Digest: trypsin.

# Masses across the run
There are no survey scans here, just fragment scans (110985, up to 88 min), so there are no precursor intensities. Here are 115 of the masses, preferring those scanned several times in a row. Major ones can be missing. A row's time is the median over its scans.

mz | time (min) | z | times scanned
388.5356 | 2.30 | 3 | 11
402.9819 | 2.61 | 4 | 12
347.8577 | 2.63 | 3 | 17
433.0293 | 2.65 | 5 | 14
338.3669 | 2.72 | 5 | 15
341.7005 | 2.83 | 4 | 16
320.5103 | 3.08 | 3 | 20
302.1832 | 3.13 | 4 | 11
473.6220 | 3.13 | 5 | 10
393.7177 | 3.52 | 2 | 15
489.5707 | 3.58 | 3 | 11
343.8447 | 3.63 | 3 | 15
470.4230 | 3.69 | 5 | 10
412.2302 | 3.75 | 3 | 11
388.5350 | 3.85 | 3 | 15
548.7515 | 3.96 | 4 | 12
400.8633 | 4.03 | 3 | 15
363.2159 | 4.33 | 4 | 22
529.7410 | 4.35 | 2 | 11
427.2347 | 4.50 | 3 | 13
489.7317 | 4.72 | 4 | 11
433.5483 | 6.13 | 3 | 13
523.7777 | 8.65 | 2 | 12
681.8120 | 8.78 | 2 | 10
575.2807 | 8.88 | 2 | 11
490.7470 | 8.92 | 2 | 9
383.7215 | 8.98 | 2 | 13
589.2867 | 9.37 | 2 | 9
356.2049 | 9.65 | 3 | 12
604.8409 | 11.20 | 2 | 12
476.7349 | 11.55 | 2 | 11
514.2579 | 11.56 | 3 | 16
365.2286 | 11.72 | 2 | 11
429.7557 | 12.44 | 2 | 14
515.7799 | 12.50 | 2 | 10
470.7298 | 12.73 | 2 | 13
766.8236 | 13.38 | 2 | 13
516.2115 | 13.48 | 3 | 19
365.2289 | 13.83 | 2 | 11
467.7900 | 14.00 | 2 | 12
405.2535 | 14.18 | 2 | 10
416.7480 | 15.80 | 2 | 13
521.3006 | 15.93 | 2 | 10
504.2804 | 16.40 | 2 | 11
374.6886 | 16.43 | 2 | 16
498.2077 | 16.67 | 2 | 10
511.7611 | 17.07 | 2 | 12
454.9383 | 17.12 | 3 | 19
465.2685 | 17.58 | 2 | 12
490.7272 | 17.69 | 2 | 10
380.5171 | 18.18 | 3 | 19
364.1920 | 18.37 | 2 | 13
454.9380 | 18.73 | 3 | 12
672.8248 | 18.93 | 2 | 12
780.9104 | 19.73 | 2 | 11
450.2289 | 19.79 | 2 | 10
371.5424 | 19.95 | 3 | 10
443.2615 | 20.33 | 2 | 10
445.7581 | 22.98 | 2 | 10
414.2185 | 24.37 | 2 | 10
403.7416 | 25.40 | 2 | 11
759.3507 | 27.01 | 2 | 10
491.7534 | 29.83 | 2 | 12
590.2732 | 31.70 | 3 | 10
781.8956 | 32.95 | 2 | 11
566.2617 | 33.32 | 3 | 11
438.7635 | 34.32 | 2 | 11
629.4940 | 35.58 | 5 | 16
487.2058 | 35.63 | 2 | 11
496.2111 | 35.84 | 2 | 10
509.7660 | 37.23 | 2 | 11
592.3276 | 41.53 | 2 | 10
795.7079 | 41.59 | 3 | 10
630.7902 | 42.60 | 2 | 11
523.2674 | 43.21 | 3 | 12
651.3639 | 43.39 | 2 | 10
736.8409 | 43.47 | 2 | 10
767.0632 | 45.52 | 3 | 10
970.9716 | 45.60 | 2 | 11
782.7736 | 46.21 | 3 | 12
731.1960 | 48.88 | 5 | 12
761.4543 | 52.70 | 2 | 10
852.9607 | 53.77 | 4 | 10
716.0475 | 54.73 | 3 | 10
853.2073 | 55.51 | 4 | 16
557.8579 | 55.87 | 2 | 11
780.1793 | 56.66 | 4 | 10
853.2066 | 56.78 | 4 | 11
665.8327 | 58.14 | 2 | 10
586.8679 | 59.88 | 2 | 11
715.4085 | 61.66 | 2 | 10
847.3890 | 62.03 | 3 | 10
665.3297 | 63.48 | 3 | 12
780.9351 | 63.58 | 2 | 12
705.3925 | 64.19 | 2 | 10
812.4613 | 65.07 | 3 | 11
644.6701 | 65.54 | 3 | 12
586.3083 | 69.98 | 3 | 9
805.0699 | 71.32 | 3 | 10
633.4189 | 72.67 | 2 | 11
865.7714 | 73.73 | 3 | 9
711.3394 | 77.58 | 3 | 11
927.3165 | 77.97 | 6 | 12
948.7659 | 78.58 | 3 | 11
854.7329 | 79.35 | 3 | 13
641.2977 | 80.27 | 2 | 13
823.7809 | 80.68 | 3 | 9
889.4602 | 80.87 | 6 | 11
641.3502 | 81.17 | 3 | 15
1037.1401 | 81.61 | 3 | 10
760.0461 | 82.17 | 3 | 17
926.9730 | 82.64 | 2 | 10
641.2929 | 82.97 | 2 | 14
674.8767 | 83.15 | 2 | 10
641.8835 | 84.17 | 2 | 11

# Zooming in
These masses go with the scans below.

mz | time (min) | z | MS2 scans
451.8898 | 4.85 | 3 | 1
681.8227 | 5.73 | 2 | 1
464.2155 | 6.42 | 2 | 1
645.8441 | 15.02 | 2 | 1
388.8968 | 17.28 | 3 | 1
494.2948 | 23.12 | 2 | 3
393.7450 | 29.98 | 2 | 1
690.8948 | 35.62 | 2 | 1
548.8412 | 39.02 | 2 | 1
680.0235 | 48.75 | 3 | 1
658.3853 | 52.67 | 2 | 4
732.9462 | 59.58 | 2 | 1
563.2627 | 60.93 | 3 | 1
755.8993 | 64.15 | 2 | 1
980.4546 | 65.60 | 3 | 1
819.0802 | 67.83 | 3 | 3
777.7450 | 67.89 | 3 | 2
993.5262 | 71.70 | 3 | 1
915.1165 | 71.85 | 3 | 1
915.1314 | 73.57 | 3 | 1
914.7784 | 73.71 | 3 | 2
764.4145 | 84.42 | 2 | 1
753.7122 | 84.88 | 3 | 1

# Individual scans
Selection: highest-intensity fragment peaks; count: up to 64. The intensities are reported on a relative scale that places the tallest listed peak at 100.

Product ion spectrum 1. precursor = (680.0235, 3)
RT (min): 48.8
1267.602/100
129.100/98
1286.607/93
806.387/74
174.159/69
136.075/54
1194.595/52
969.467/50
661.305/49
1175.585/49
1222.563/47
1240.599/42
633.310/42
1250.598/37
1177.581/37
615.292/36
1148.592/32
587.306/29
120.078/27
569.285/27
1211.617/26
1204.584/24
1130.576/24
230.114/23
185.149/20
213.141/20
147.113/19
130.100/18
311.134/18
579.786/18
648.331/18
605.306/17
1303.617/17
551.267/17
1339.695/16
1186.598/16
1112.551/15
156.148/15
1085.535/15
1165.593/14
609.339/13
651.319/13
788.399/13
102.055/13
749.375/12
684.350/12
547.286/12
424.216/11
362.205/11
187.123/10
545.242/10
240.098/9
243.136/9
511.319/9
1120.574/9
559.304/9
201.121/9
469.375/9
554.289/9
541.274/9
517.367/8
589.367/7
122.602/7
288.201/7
Peptide: EQAILELGTIYGTTGQSQK picked at isotope +1
Match probability: 99%
Next best: n/a
Fragment assignments: 147.113 -> y_1 +K | 362.205 -> y_3 +SQ | 547.286 -> y_5 +GQ | 648.331 -> y_6 +T | 749.375 -> y_7 +T | 806.387 -> y_8 +G | 969.467 -> y_9 +Y | 1240.599 -> y_12 +GTI | 684.350 -> b_6 | 129.100 -> y_1-H2O | 788.399 -> y_8-H2O | 1165.593 -> y_11-H2O | 240.098 -> b_2-H2O | 311.134 -> b_3-H2O | 424.216 -> b_4-H2O | 102.055 -> a_1 | 230.114 -> a_2 | 136.075 -> imm. Y

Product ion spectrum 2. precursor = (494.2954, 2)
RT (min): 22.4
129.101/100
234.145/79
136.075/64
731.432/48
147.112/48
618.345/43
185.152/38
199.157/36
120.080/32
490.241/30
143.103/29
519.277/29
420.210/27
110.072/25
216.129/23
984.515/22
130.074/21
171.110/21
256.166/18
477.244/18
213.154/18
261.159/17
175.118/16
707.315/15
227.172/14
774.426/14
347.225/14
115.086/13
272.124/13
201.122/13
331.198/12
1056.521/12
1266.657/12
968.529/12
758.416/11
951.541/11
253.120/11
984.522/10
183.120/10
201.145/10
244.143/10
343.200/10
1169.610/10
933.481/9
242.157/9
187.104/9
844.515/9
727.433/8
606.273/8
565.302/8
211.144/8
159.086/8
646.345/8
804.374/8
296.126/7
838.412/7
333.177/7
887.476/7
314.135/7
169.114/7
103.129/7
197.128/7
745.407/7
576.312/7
Peptide: AAILVVSADK picked at isotope +1
Match probability: 90%
Next best: n/a
Fragment assignments: 147.112 -> y_1 +K | 333.177 -> y_3 +AD | 420.210 -> y_4 +S | 519.277 -> y_5 +V | 618.345 -> y_6 +V | 731.432 -> y_7 +L | 844.515 -> y_8 +I | 256.166 -> b_3 +AAI | 129.101 -> y_1-H2O | 115.086 -> a_2

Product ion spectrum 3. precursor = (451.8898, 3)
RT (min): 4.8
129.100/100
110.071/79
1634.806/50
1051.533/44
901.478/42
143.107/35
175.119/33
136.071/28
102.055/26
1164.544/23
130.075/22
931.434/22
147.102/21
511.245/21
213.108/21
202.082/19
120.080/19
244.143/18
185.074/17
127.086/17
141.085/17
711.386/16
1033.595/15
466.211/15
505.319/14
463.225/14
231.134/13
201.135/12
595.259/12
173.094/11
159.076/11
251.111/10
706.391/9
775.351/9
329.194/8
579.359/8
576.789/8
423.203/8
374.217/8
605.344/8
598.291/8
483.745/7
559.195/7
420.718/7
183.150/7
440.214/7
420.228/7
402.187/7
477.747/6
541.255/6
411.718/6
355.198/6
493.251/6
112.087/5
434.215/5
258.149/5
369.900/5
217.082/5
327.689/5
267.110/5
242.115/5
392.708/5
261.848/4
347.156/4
Peptide: SNTPDQGHLQTR
Match probability: 99%
Next best: n/a
Fragment assignments: 175.119 -> y_1 +R | 327.689 -> y_5²⁺ | 711.386 -> y_6 +G | 420.228 -> y_7²⁺ +Q | 477.747 -> y_8²⁺ +D | 1051.533 -> y_9 +P | 576.789 -> y_10²⁺ +T | 202.082 -> b_2 +SN | 130.075 -> y_2-NH3²⁺ | 411.718 -> y_7-NH3²⁺ | 110.071 -> imm. H | 112.087 -> imm. R-NH3

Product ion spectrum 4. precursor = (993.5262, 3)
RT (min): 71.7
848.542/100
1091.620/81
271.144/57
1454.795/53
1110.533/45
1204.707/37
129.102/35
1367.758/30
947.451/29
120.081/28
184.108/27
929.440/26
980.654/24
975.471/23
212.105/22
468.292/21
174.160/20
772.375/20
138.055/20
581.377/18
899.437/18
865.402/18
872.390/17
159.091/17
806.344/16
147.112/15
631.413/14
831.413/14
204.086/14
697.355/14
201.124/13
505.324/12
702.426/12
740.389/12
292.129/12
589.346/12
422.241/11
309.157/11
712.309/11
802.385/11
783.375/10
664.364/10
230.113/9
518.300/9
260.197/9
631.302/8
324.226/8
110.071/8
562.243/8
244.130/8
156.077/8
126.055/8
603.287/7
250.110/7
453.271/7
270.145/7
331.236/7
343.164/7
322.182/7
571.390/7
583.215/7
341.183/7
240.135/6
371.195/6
Peptide: NPPILETTEDLTSLSYLNEPAVLHAIK
Match probability: 99%
Next best: n/a
Fragment assignments: 147.112 -> y_1 +K | 260.197 -> y_2 +I | 331.236 -> y_3 +A | 468.292 -> y_4 +H | 581.377 -> y_5 +L | 848.542 -> y_8 +PAV | 1091.620 -> y_10 +NE | 1204.707 -> y_11 +L | 1367.758 -> y_12 +Y | 1454.795 -> y_13 +S | 212.105 -> b_2 +NP | 309.157 -> b_3 +P | 422.241 -> b_4 +I | 664.364 -> b_6 +LE | 1110.533 -> b_10 | 129.102 -> y_1-H2O | 292.129 -> b_3-NH3 | 518.300 -> b_5-NH3 | 184.108 -> a_2 | 201.124 -> SL internal | 324.226 -> PIL internal | 453.271 -> PILE internal | 589.346 -> PAVLHA internal | 110.071 -> imm. H

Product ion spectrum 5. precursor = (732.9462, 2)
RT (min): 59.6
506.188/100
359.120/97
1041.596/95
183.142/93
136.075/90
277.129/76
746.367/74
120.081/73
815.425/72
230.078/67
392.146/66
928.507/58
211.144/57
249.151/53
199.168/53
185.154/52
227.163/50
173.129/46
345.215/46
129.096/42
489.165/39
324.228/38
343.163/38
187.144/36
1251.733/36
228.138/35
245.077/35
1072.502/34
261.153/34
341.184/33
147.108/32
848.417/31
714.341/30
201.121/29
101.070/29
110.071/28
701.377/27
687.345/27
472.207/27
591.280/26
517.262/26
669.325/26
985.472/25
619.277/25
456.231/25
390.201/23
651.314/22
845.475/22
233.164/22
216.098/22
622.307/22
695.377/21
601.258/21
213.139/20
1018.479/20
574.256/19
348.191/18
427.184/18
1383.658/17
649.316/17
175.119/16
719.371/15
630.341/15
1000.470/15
Peptide: LVPILINAIGDPTK picked at isotope +1
Match probability: 99%
Next best: n/a
Fragment assignments: 345.215 -> y_3 +PTK | 517.262 -> y_5 +GD | 630.341 -> y_6 +I | 701.377 -> y_7 +A | 815.425 -> y_8 +N | 928.507 -> y_9 +I | 1041.596 -> y_10 +L | 1251.733 -> y_12 +PI

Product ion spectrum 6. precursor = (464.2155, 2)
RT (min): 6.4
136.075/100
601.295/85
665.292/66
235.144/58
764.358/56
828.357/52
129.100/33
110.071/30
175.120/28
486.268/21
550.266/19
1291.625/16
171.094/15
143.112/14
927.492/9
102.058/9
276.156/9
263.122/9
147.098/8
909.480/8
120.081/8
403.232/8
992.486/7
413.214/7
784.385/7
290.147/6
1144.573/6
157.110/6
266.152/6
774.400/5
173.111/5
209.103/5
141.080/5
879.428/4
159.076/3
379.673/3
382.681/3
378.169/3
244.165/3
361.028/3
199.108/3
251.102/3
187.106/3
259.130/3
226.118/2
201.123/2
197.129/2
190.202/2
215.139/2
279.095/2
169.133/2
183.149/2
Peptide: VYDM(ox)IDR
Match probability: 99%
Next best: n/a
Fragment assignments: 175.120 -> y_1 +R | 290.147 -> y_2 +D | 403.232 -> y_3 +I | 550.266 -> y_4 +M(ox) | 665.292 -> y_5 +D | 828.357 -> y_6 +Y | 378.169 -> b_3 +VYD | 157.110 -> y_1-H2O | 486.268 -> y_4-CH4SO | 601.295 -> y_5-CH4SO | 764.358 -> y_6-CH4SO | 235.144 -> a_2 | 136.075 -> imm. Y
Likely interfering peptide: VGLEAHEEIHKE (3+, m/z 464.24): 276.156 -> y_2 | 413.214 -> y_3 | 784.385 -> y_6 | 992.486 -> y_8 | 1291.625 -> y_11

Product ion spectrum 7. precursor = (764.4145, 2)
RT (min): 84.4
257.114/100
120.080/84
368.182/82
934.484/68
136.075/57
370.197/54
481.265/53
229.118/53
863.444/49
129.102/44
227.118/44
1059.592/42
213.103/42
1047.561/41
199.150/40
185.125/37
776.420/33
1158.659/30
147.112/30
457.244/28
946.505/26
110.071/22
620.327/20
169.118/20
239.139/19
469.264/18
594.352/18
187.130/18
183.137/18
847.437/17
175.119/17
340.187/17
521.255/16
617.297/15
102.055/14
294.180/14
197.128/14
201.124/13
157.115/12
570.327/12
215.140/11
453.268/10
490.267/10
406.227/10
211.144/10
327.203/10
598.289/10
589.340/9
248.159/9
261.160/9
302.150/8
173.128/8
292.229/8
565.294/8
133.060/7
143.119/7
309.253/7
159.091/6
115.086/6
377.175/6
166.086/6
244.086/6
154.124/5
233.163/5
Peptide: (fo)-IPELLASGVVDSATK
Match probability: 90%
Next best: n/a
Fragment assignments: 147.112 -> y_1 +K | 248.159 -> y_2 +T | 406.227 -> y_4 +SA | 521.255 -> y_5 +D | 620.327 -> y_6 +V | 776.420 -> y_8 +GV | 863.444 -> y_9 +S | 934.484 -> y_10 +A | 1047.561 -> y_11 +L | 239.139 -> b_2 +(fo)-IP | 368.182 -> b_3 +E | 481.265 -> b_4 +L | 594.352 -> b_5 +L | 129.102 -> y_1-H2O | 211.144 -> a_2 | 340.187 -> a_3 | 453.268 -> a_4 | 102.055 -> imm. E

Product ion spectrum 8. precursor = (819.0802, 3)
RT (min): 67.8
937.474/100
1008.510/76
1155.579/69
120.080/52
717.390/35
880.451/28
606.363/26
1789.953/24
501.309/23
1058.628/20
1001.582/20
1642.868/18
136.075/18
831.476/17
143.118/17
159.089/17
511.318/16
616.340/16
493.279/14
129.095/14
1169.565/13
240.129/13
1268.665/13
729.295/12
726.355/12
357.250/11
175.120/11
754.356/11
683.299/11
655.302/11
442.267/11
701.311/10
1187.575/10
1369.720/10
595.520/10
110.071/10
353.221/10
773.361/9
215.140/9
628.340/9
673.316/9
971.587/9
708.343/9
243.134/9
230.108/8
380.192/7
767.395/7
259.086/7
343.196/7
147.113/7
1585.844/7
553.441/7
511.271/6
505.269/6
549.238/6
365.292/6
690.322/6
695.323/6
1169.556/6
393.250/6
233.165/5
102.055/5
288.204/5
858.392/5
Peptide: AVSLAWSADGQTLFAGYTDNVIR
Match probability: 99%
Next best: n/a
Fragment assignments: 175.120 -> y_1 +R | 288.204 -> y_2 +I | 501.309 -> y_4 +NV | 616.340 -> y_5 +D | 717.390 -> y_6 +T | 880.451 -> y_7 +Y | 937.474 -> y_8 +G | 1008.510 -> y_9 +A | 1155.579 -> y_10 +F | 1268.665 -> y_11 +L | 1369.720 -> y_12 +T | 442.267 -> b_5 | 628.340 -> b_6 +W | 1187.575 -> b_12 | 353.221 -> b_4-H2O | 1169.556 -> b_12-H2O | 143.118 -> a_2 | 215.140 -> TL internal | 343.196 -> QTL internal | 120.080 -> imm. F | 136.075 -> imm. Y | 159.089 -> imm. W

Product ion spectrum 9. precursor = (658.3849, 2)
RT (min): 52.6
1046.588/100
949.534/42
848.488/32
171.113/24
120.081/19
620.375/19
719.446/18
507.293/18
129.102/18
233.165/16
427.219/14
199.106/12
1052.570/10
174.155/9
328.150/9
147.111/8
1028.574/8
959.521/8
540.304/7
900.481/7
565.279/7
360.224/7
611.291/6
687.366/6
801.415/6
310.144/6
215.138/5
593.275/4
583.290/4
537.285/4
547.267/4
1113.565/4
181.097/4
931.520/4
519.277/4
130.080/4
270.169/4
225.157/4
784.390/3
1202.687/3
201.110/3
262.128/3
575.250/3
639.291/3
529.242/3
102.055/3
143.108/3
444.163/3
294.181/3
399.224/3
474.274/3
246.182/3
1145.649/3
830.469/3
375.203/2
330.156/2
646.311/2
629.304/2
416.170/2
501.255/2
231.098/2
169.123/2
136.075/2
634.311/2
Peptide: LGVPTEVIFNVK
Match probability: 99%
Next best: n/a
Fragment assignments: 147.111 -> y_1 +K | 246.182 -> y_2 +V | 360.224 -> y_3 +N | 507.293 -> y_4 +F | 620.375 -> y_5 +I | 719.446 -> y_6 +V | 848.488 -> y_7 +E | 949.534 -> y_8 +T | 1046.588 -> y_9 +P | 1145.649 -> y_10 +V | 1202.687 -> y_11 +G | 171.113 -> b_2 +LG | 129.102 -> y_1-H2O | 931.520 -> y_8-H2O | 1028.574 -> y_9-H2O | 1052.570 -> b_10-H2O | 181.097 -> PT-H2O internal | 199.106 -> PT internal | 231.098 -> TE internal | 328.150 -> PTE internal | 375.203 -> IFN internal | 427.219 -> VPTE internal | 474.274 -> VIFN internal | 540.304 -> PTEVI internal | 102.055 -> imm. E | 120.081 -> imm. F

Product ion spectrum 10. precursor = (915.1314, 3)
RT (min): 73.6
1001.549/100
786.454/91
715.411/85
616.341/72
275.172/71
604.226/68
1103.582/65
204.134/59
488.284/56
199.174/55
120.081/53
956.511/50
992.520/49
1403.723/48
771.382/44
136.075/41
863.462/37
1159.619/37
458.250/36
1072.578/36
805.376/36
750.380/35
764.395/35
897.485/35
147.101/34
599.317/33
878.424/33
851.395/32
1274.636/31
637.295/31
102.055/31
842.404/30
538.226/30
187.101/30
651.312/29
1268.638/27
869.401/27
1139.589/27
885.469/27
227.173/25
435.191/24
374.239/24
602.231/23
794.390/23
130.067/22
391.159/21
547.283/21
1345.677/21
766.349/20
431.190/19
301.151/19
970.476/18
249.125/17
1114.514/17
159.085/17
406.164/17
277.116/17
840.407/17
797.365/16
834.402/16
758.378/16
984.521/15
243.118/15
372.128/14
Peptide: ILN(deam)GFAFVEFEEADSASQAVQNVAGK picked at isotope +1
Match probability: 90%
Next best: n/a
Fragment assignments: 204.134 -> y_2 +GK | 275.172 -> y_3 +A | 374.239 -> y_4 +V | 488.284 -> y_5 +N | 616.341 -> y_6 +Q | 715.411 -> y_7 +V | 786.454 -> y_8 +A | 1001.549 -> y_10 +SQ | 1072.578 -> y_11 +A | 1159.619 -> y_12 +S | 1274.636 -> y_13 +D | 1345.677 -> y_14 +A | 227.173 -> b_2 +IL | 764.395 -> b_7 | 863.462 -> b_8 +V | 992.520 -> b_9 +E | 1139.589 -> b_10 +F | 1268.638 -> b_11 +E | 897.485 -> y_9-NH3 | 984.521 -> y_10-NH3 | 599.317 -> b_6-H2O | 391.159 -> N(deam)GFA internal | 406.164 -> EFE internal | 102.055 -> imm. E | 120.081 -> imm. F

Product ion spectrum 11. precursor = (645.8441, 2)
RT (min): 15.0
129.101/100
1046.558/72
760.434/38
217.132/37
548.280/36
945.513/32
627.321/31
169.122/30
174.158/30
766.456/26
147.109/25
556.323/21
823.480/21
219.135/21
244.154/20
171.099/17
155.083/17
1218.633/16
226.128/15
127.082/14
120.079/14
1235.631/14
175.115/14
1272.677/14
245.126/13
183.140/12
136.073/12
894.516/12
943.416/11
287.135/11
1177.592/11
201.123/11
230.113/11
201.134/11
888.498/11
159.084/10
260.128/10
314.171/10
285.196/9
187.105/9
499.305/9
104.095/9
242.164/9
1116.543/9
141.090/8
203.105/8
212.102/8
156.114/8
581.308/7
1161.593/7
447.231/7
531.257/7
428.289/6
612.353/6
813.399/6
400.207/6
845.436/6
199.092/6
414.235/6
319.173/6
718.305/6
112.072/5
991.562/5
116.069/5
Peptide: IMTGQLVTQSGR
Match probability: 99%
Next best: n/a
Fragment assignments: 319.173 -> y_3 +SGR | 447.231 -> y_4 +Q | 548.280 -> y_5 +T | 760.434 -> y_7 +LV | 888.498 -> y_8 +Q | 945.513 -> y_9 +G | 1046.558 -> y_10 +T | 1177.592 -> y_11 +M | 531.257 -> b_5 | 627.321 -> b_6-NH3 | 287.135 -> TGQ internal

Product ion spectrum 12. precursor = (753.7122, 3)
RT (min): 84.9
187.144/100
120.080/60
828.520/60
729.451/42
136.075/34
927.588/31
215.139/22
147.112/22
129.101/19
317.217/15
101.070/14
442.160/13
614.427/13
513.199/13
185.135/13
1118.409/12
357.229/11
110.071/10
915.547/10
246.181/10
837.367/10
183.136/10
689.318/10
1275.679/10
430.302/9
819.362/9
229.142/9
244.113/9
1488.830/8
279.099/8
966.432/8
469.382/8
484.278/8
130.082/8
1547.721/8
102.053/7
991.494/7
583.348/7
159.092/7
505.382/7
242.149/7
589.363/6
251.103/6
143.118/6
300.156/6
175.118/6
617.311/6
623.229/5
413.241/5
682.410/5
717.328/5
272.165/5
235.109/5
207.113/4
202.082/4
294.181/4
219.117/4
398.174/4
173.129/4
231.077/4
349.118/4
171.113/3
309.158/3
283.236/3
Peptide: TIGSDSEFFSNM(ox)VVDALLAVK
Match probability: 99%
Next best: n/a
Fragment assignments: 147.112 -> y_1 +K | 246.181 -> y_2 +V | 317.217 -> y_3 +A | 430.302 -> y_4 +L | 614.427 -> y_6 +AL | 729.451 -> y_7 +D | 828.520 -> y_8 +V | 927.588 -> y_9 +V | 1275.679 -> y_12 +SNM(ox) | 215.139 -> b_2 +TI | 272.165 -> b_3 +G | 837.367 -> b_8 | 129.101 -> y_1-H2O | 819.362 -> b_8-H2O | 966.432 -> b_9-H2O | 187.144 -> a_2 | 143.118 -> IG-CO internal | 171.113 -> IG internal | 202.082 -> SN internal | 207.113 -> FS-CO internal | 235.109 -> FS internal | 300.156 -> DAL internal | 349.118 -> SNM(ox) internal | 413.241 -> DALL internal | 120.080 -> imm. F

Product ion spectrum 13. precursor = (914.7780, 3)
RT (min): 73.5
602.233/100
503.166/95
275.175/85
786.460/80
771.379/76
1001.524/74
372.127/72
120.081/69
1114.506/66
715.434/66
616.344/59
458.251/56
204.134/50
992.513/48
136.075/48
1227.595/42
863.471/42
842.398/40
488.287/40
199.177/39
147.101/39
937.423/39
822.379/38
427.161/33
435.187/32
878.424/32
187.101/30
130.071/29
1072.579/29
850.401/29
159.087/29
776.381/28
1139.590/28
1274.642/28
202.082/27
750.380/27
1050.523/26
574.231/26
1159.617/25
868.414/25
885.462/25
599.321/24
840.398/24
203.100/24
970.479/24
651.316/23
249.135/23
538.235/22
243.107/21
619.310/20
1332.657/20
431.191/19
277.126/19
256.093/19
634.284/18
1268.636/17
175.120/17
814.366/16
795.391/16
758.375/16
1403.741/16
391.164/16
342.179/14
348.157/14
Peptide: ILN(deam)GFAFVEFEEADSASQAVQNVAGK
Match probability: 80%
Next best: n/a
Fragment assignments: 204.134 -> y_2 +GK | 275.175 -> y_3 +A | 488.287 -> y_5 +NV | 616.344 -> y_6 +Q | 786.460 -> y_8 +AV | 1072.579 -> y_11 +ASQ | 1159.617 -> y_12 +S | 1274.642 -> y_13 +D | 863.471 -> b_8 | 992.513 -> b_9 +E | 1139.590 -> b_10 +F | 1268.636 -> b_11 +E | 599.321 -> b_6-H2O | 199.177 -> a_2 | 342.179 -> VQN internal | 391.164 -> N(deam)GFA internal | 120.081 -> imm. F

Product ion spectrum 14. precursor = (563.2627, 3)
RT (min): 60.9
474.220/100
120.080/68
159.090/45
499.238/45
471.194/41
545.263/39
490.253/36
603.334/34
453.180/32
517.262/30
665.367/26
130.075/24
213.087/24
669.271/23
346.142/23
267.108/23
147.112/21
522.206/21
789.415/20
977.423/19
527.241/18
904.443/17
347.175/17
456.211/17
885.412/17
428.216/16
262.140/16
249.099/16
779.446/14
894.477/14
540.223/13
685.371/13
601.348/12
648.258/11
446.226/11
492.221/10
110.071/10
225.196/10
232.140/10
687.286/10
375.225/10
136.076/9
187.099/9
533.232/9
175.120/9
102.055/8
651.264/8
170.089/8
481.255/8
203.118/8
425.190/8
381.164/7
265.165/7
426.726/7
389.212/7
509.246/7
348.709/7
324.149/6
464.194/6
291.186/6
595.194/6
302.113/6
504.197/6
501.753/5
Peptide: EHWSFPDWIDLDK
Match probability: 99%
Next best: n/a
Fragment assignments: 147.112 -> y_1 +K | 262.140 -> y_2 +D | 375.225 -> y_3 +L | 490.253 -> y_4 +D | 603.334 -> y_5 +I | 789.415 -> y_6 +W | 904.443 -> y_7 +D | 267.108 -> b_2 +EH | 540.223 -> b_4 +WS | 687.286 -> b_5 +F | 249.099 -> b_2-H2O | 522.206 -> b_4-H2O | 669.271 -> b_5-H2O | 102.055 -> a_1 | 425.190 -> a_3 | 110.071 -> imm. H | 120.080 -> imm. F | 159.090 -> imm. W

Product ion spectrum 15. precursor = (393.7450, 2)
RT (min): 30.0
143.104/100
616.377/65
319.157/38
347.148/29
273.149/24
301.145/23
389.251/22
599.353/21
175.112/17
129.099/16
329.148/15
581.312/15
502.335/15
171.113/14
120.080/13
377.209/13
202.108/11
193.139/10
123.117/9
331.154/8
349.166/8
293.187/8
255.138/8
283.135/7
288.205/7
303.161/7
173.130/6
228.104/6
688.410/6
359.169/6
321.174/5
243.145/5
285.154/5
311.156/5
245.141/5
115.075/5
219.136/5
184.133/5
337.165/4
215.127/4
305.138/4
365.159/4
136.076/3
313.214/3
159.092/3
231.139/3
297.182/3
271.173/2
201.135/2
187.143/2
Peptide: GLNLTLR
Match probability: 90%
Next best: n/a
Fragment assignments: 288.205 -> y_2 +LR | 389.251 -> y_3 +T | 502.335 -> y_4 +L | 616.377 -> y_5 +N | 171.113 -> b_2 +GL | 285.154 -> b_3 +N | 599.353 -> y_5-NH3

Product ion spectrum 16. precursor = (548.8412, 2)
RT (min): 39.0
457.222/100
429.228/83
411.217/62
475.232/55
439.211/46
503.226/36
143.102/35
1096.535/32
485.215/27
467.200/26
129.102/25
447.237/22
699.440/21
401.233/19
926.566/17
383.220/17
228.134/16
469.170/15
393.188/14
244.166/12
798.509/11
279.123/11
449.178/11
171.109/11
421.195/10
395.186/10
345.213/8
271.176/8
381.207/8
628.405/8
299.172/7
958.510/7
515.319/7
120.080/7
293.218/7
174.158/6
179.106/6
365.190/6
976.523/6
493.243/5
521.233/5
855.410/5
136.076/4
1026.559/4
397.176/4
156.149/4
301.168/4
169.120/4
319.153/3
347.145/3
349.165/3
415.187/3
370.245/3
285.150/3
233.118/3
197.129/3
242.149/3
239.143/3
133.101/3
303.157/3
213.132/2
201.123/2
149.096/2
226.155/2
Peptide: GLGAVALGITPK
Match probability: 90%
Next best: n/a
Fragment assignments: 244.166 -> y_2 +PK | 345.213 -> y_3 +T | 515.319 -> y_5 +GI | 628.405 -> y_6 +L | 699.440 -> y_7 +A | 798.509 -> y_8 +V | 926.566 -> y_10 +GA | 228.134 -> b_3 +GLG | 299.172 -> b_4 +A | 129.102 -> y_1-H2O | 226.155 -> y_2-H2O | 271.176 -> a_4

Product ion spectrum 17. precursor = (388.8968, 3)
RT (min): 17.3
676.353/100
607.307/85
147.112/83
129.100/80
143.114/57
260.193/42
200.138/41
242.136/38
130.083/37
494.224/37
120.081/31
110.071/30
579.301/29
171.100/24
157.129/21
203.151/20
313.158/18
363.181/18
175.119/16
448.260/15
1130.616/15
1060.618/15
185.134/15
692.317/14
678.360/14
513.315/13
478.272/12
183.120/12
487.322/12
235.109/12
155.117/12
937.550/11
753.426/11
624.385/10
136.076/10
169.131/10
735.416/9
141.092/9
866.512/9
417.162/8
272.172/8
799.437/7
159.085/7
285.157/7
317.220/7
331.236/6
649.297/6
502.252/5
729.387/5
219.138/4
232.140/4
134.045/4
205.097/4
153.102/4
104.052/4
Peptide: NIALEHGVALK
Match probability: 99%
Next best: n/a
Fragment assignments: 147.112 -> y_1 +K | 260.193 -> y_2 +L | 331.236 -> y_3 +A | 487.322 -> y_5 +GV | 624.385 -> y_6 +H | 753.426 -> y_7 +E | 866.512 -> y_8 +L | 937.550 -> y_9 +A | 678.360 -> b_6 | 735.416 -> y_7-H2O | 200.138 -> a_2 | 110.071 -> imm. H

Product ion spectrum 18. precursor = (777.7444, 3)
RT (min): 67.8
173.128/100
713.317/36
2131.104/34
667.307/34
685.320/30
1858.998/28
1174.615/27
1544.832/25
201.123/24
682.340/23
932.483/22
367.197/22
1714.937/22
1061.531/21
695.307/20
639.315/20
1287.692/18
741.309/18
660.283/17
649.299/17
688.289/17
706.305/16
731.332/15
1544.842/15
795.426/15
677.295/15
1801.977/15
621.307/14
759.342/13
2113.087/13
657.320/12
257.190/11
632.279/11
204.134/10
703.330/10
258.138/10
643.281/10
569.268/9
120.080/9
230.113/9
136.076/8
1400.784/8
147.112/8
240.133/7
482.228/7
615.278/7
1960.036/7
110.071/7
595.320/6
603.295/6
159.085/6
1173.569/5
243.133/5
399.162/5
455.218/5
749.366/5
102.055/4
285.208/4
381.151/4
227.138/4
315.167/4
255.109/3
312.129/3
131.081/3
Peptide: SLGGGTGSGLGSLLLEHLSLDYGK
Match probability: 99%
Next best: n/a
Fragment assignments: 147.112 -> y_1 +K | 204.134 -> y_2 +G | 367.197 -> y_3 +Y | 482.228 -> y_4 +D | 682.340 -> y_6 +SL | 795.426 -> y_7 +L | 932.483 -> y_8 +H | 1061.531 -> y_9 +E | 1174.615 -> y_10 +L | 1287.692 -> y_11 +L | 1400.784 -> y_12 +L | 1544.832 -> y_14 +GS | 1714.937 -> y_16 +GL | 1801.977 -> y_17 +S | 1858.998 -> y_18 +G | 1960.036 -> y_19 +T | 2131.104 -> y_22 +GGG | 201.123 -> b_2 +SL | 315.167 -> b_4 +GG | 2113.087 -> y_22-H2O | 240.133 -> b_3-H2O | 173.128 -> a_2 | 243.133 -> LE internal | 102.055 -> imm. E | 110.071 -> imm. H | 136.076 -> imm. Y

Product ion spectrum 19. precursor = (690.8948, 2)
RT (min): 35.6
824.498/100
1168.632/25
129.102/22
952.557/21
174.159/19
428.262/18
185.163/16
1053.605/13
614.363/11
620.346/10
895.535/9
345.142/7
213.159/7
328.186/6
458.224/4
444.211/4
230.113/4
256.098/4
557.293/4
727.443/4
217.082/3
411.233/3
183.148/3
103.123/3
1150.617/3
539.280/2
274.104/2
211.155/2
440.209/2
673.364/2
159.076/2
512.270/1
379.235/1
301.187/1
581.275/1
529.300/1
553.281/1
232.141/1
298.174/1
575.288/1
Peptide: VLDTGAPISVPVGR
Match probability: 99%
Next best: n/a
Fragment assignments: 232.141 -> y_2 +GR | 428.262 -> y_4 +PV | 614.363 -> y_6 +SV | 727.443 -> y_7 +I | 824.498 -> y_8 +P | 895.535 -> y_9 +A | 952.557 -> y_10 +G | 1053.605 -> y_11 +T | 1168.632 -> y_12 +D | 213.159 -> b_2 +VL | 328.186 -> b_3 +D | 557.293 -> b_6 +TGA | 411.233 -> y_4-NH3 | 1150.617 -> y_12-H2O | 539.280 -> b_6-H2O | 185.163 -> a_2 | 529.300 -> a_6 | 159.076 -> TG internal | 217.082 -> DT internal | 230.113 -> TGA internal | 274.104 -> DTG internal | 298.174 -> PIS internal | 345.142 -> DTGA internal

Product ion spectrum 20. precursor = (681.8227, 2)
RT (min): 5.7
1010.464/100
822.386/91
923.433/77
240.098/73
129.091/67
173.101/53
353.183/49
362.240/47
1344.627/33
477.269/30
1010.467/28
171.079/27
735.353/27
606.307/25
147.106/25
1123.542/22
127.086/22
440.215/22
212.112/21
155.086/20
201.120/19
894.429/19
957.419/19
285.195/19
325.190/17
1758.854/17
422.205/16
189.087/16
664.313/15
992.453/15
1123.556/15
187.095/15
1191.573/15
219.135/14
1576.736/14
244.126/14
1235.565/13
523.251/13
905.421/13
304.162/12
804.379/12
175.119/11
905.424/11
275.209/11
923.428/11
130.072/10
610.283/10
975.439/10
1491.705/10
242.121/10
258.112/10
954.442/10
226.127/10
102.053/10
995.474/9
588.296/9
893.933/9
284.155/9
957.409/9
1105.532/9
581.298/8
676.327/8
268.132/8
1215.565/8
Peptide: EQLSTSEEN(-nh3)SKK
Match probability: 70%
Next best: n/a
Fragment assignments: 275.209 -> y_2 +KK | 362.240 -> y_3 +S | 588.296 -> y_5 +EN(-nh3) | 804.379 -> y_7 +SE | 905.421 -> y_8 +T | 992.453 -> y_9 +S | 1105.532 -> y_10 +L | 258.112 -> b_2 +EQ | 975.439 -> y_9-NH3 | 1215.565 -> y_11-H2O | 240.098 -> b_2-H2O | 353.183 -> b_3-H2O | 440.215 -> b_4-H2O | 102.053 -> a_1

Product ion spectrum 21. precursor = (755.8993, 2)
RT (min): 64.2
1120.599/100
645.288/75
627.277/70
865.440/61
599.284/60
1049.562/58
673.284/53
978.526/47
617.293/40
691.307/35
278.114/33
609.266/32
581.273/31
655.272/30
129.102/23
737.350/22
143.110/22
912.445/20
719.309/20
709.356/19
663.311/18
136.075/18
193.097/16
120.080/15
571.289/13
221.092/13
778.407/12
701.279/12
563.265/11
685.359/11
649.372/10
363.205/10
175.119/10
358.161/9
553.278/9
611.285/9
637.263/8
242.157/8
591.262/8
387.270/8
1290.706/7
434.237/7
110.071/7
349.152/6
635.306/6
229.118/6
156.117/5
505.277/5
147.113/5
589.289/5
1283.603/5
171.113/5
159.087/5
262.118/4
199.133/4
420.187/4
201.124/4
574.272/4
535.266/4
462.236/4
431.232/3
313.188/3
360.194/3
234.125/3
Peptide: GYGIAALSEFDVIR
Match probability: 99%
Next best: n/a
Fragment assignments: 175.119 -> y_1 +R | 387.270 -> y_3 +VI | 649.372 -> y_5 +FD | 778.407 -> y_6 +E | 865.440 -> y_7 +S | 978.526 -> y_8 +L | 1049.562 -> y_9 +A | 1120.599 -> y_10 +A | 1290.706 -> y_12 +GI | 221.092 -> b_2 +GY | 278.114 -> b_3 +G | 462.236 -> b_5 +IA | 193.097 -> a_2 | 434.237 -> a_5 | 313.188 -> GIAA internal | 120.080 -> imm. F | 136.075 -> imm. Y

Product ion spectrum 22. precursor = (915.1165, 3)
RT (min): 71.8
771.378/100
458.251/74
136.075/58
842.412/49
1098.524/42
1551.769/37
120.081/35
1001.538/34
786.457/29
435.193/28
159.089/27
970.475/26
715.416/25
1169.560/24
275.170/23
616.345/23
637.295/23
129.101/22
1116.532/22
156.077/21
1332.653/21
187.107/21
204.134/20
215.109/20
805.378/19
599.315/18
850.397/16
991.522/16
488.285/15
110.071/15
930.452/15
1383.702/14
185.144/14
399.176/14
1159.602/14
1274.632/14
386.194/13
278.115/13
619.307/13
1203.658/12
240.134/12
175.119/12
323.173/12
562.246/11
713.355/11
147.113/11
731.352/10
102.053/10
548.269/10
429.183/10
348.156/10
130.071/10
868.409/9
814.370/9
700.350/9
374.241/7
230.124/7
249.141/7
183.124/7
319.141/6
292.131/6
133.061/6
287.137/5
Peptide: ILNGFAFVEFEEADSASQAVQNVAGK picked at isotope +2
Match probability: 85%
Next best: ILN(deam)GFAFVEFEEADSASQAVQNVAGK picked at isotope +1 5%
Fragment assignments under the best match: 147.113 -> y_1 +K | 204.134 -> y_2 +G | 275.170 -> y_3 +A | 374.241 -> y_4 +V | 488.285 -> y_5 +N | 715.416 -> y_7 +VQ | 786.457 -> y_8 +A | 1001.538 -> y_10 +SQ | 1159.602 -> y_12 +SA | 1274.632 -> y_13 +D | 616.345 -> b_6 | 991.522 -> b_9 +FVE | 129.101 -> y_1-H2O | 187.107 -> y_2-NH3 | 599.315 -> b_6-NH3 | 287.137 -> ASQ internal | 319.141 -> NGF internal | 120.081 -> imm. F

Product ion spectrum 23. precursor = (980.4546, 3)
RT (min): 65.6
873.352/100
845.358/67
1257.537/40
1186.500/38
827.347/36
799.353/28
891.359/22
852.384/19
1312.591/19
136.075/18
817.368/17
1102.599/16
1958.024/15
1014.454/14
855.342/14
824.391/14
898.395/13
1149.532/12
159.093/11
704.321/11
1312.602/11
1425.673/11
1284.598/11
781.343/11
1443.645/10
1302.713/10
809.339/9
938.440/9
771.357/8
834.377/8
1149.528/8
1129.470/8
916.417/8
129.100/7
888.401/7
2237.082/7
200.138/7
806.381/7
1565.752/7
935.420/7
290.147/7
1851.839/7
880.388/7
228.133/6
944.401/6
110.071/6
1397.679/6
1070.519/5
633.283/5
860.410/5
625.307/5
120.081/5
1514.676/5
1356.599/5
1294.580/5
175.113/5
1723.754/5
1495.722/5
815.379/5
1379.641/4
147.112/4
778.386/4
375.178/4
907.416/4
Peptide: WSLTHPSEPNYLASVAGDYFALDDDR
Match probability: 99%
Next best: n/a
Fragment assignments: 290.147 -> y_2 +DR | 633.283 -> y_5 +LDD | 704.321 -> y_6 +A | 1014.454 -> y_8 +YF | 1129.470 -> y_9 +D | 1186.500 -> y_10 +G | 1257.537 -> y_11 +A | 1356.599 -> y_12 +V | 1443.645 -> y_13 +S | 1514.676 -> y_14 +A | 625.307 -> b_5 | 938.440 -> b_8 +PSE | 1149.532 -> b_10 +PN | 1312.591 -> b_11 +Y | 1425.673 -> b_12 +L | 1149.528 -> y_21-NH3²⁺ | 1294.580 -> b_11-H2O | 1565.752 -> b_14-H2O | 1284.598 -> a_11 | 1397.679 -> a_12 | 228.133 -> VAG internal | 110.071 -> imm. H | 120.081 -> imm. F | 136.075 -> imm. Y | 159.093 -> imm. W

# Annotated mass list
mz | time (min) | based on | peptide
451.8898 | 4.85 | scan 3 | SNTPDQGHLQTR
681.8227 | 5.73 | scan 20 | EQLSTSEEN(-nh3)SKK (uncertain)
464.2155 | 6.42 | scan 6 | VYDM(ox)IDR
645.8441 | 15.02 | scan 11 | IMTGQLVTQSGR
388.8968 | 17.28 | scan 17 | NIALEHGVALK
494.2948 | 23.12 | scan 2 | AAILVVSADK picked at isotope +1
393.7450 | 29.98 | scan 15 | GLNLTLR
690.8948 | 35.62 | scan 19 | VLDTGAPISVPVGR
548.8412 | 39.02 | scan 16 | GLGAVALGITPK
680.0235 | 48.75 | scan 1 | EQAILELGTIYGTTGQSQK picked at isotope +1
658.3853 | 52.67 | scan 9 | LGVPTEVIFNVK
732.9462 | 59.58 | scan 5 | LVPILINAIGDPTK picked at isotope +1
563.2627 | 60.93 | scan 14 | EHWSFPDWIDLDK
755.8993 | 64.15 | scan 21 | GYGIAALSEFDVIR
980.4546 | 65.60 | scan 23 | WSLTHPSEPNYLASVAGDYFALDDDR
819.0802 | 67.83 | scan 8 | AVSLAWSADGQTLFAGYTDNVIR
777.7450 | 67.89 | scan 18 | SLGGGTGSGLGSLLLEHLSLDYGK
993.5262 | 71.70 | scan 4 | NPPILETTEDLTSLSYLNEPAVLHAIK
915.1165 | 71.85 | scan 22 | ILNGFAFVEFEEADSASQAVQNVAGK picked at isotope +2
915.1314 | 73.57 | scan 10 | ILN(deam)GFAFVEFEEADSASQAVQNVAGK picked at isotope +1
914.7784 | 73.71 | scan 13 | ILN(deam)GFAFVEFEEADSASQAVQNVAGK (uncertain)
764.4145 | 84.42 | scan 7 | (fo)-IPELLASGVVDSATK
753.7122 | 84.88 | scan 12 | TIGSDSEFFSNM(ox)VVDALLAVK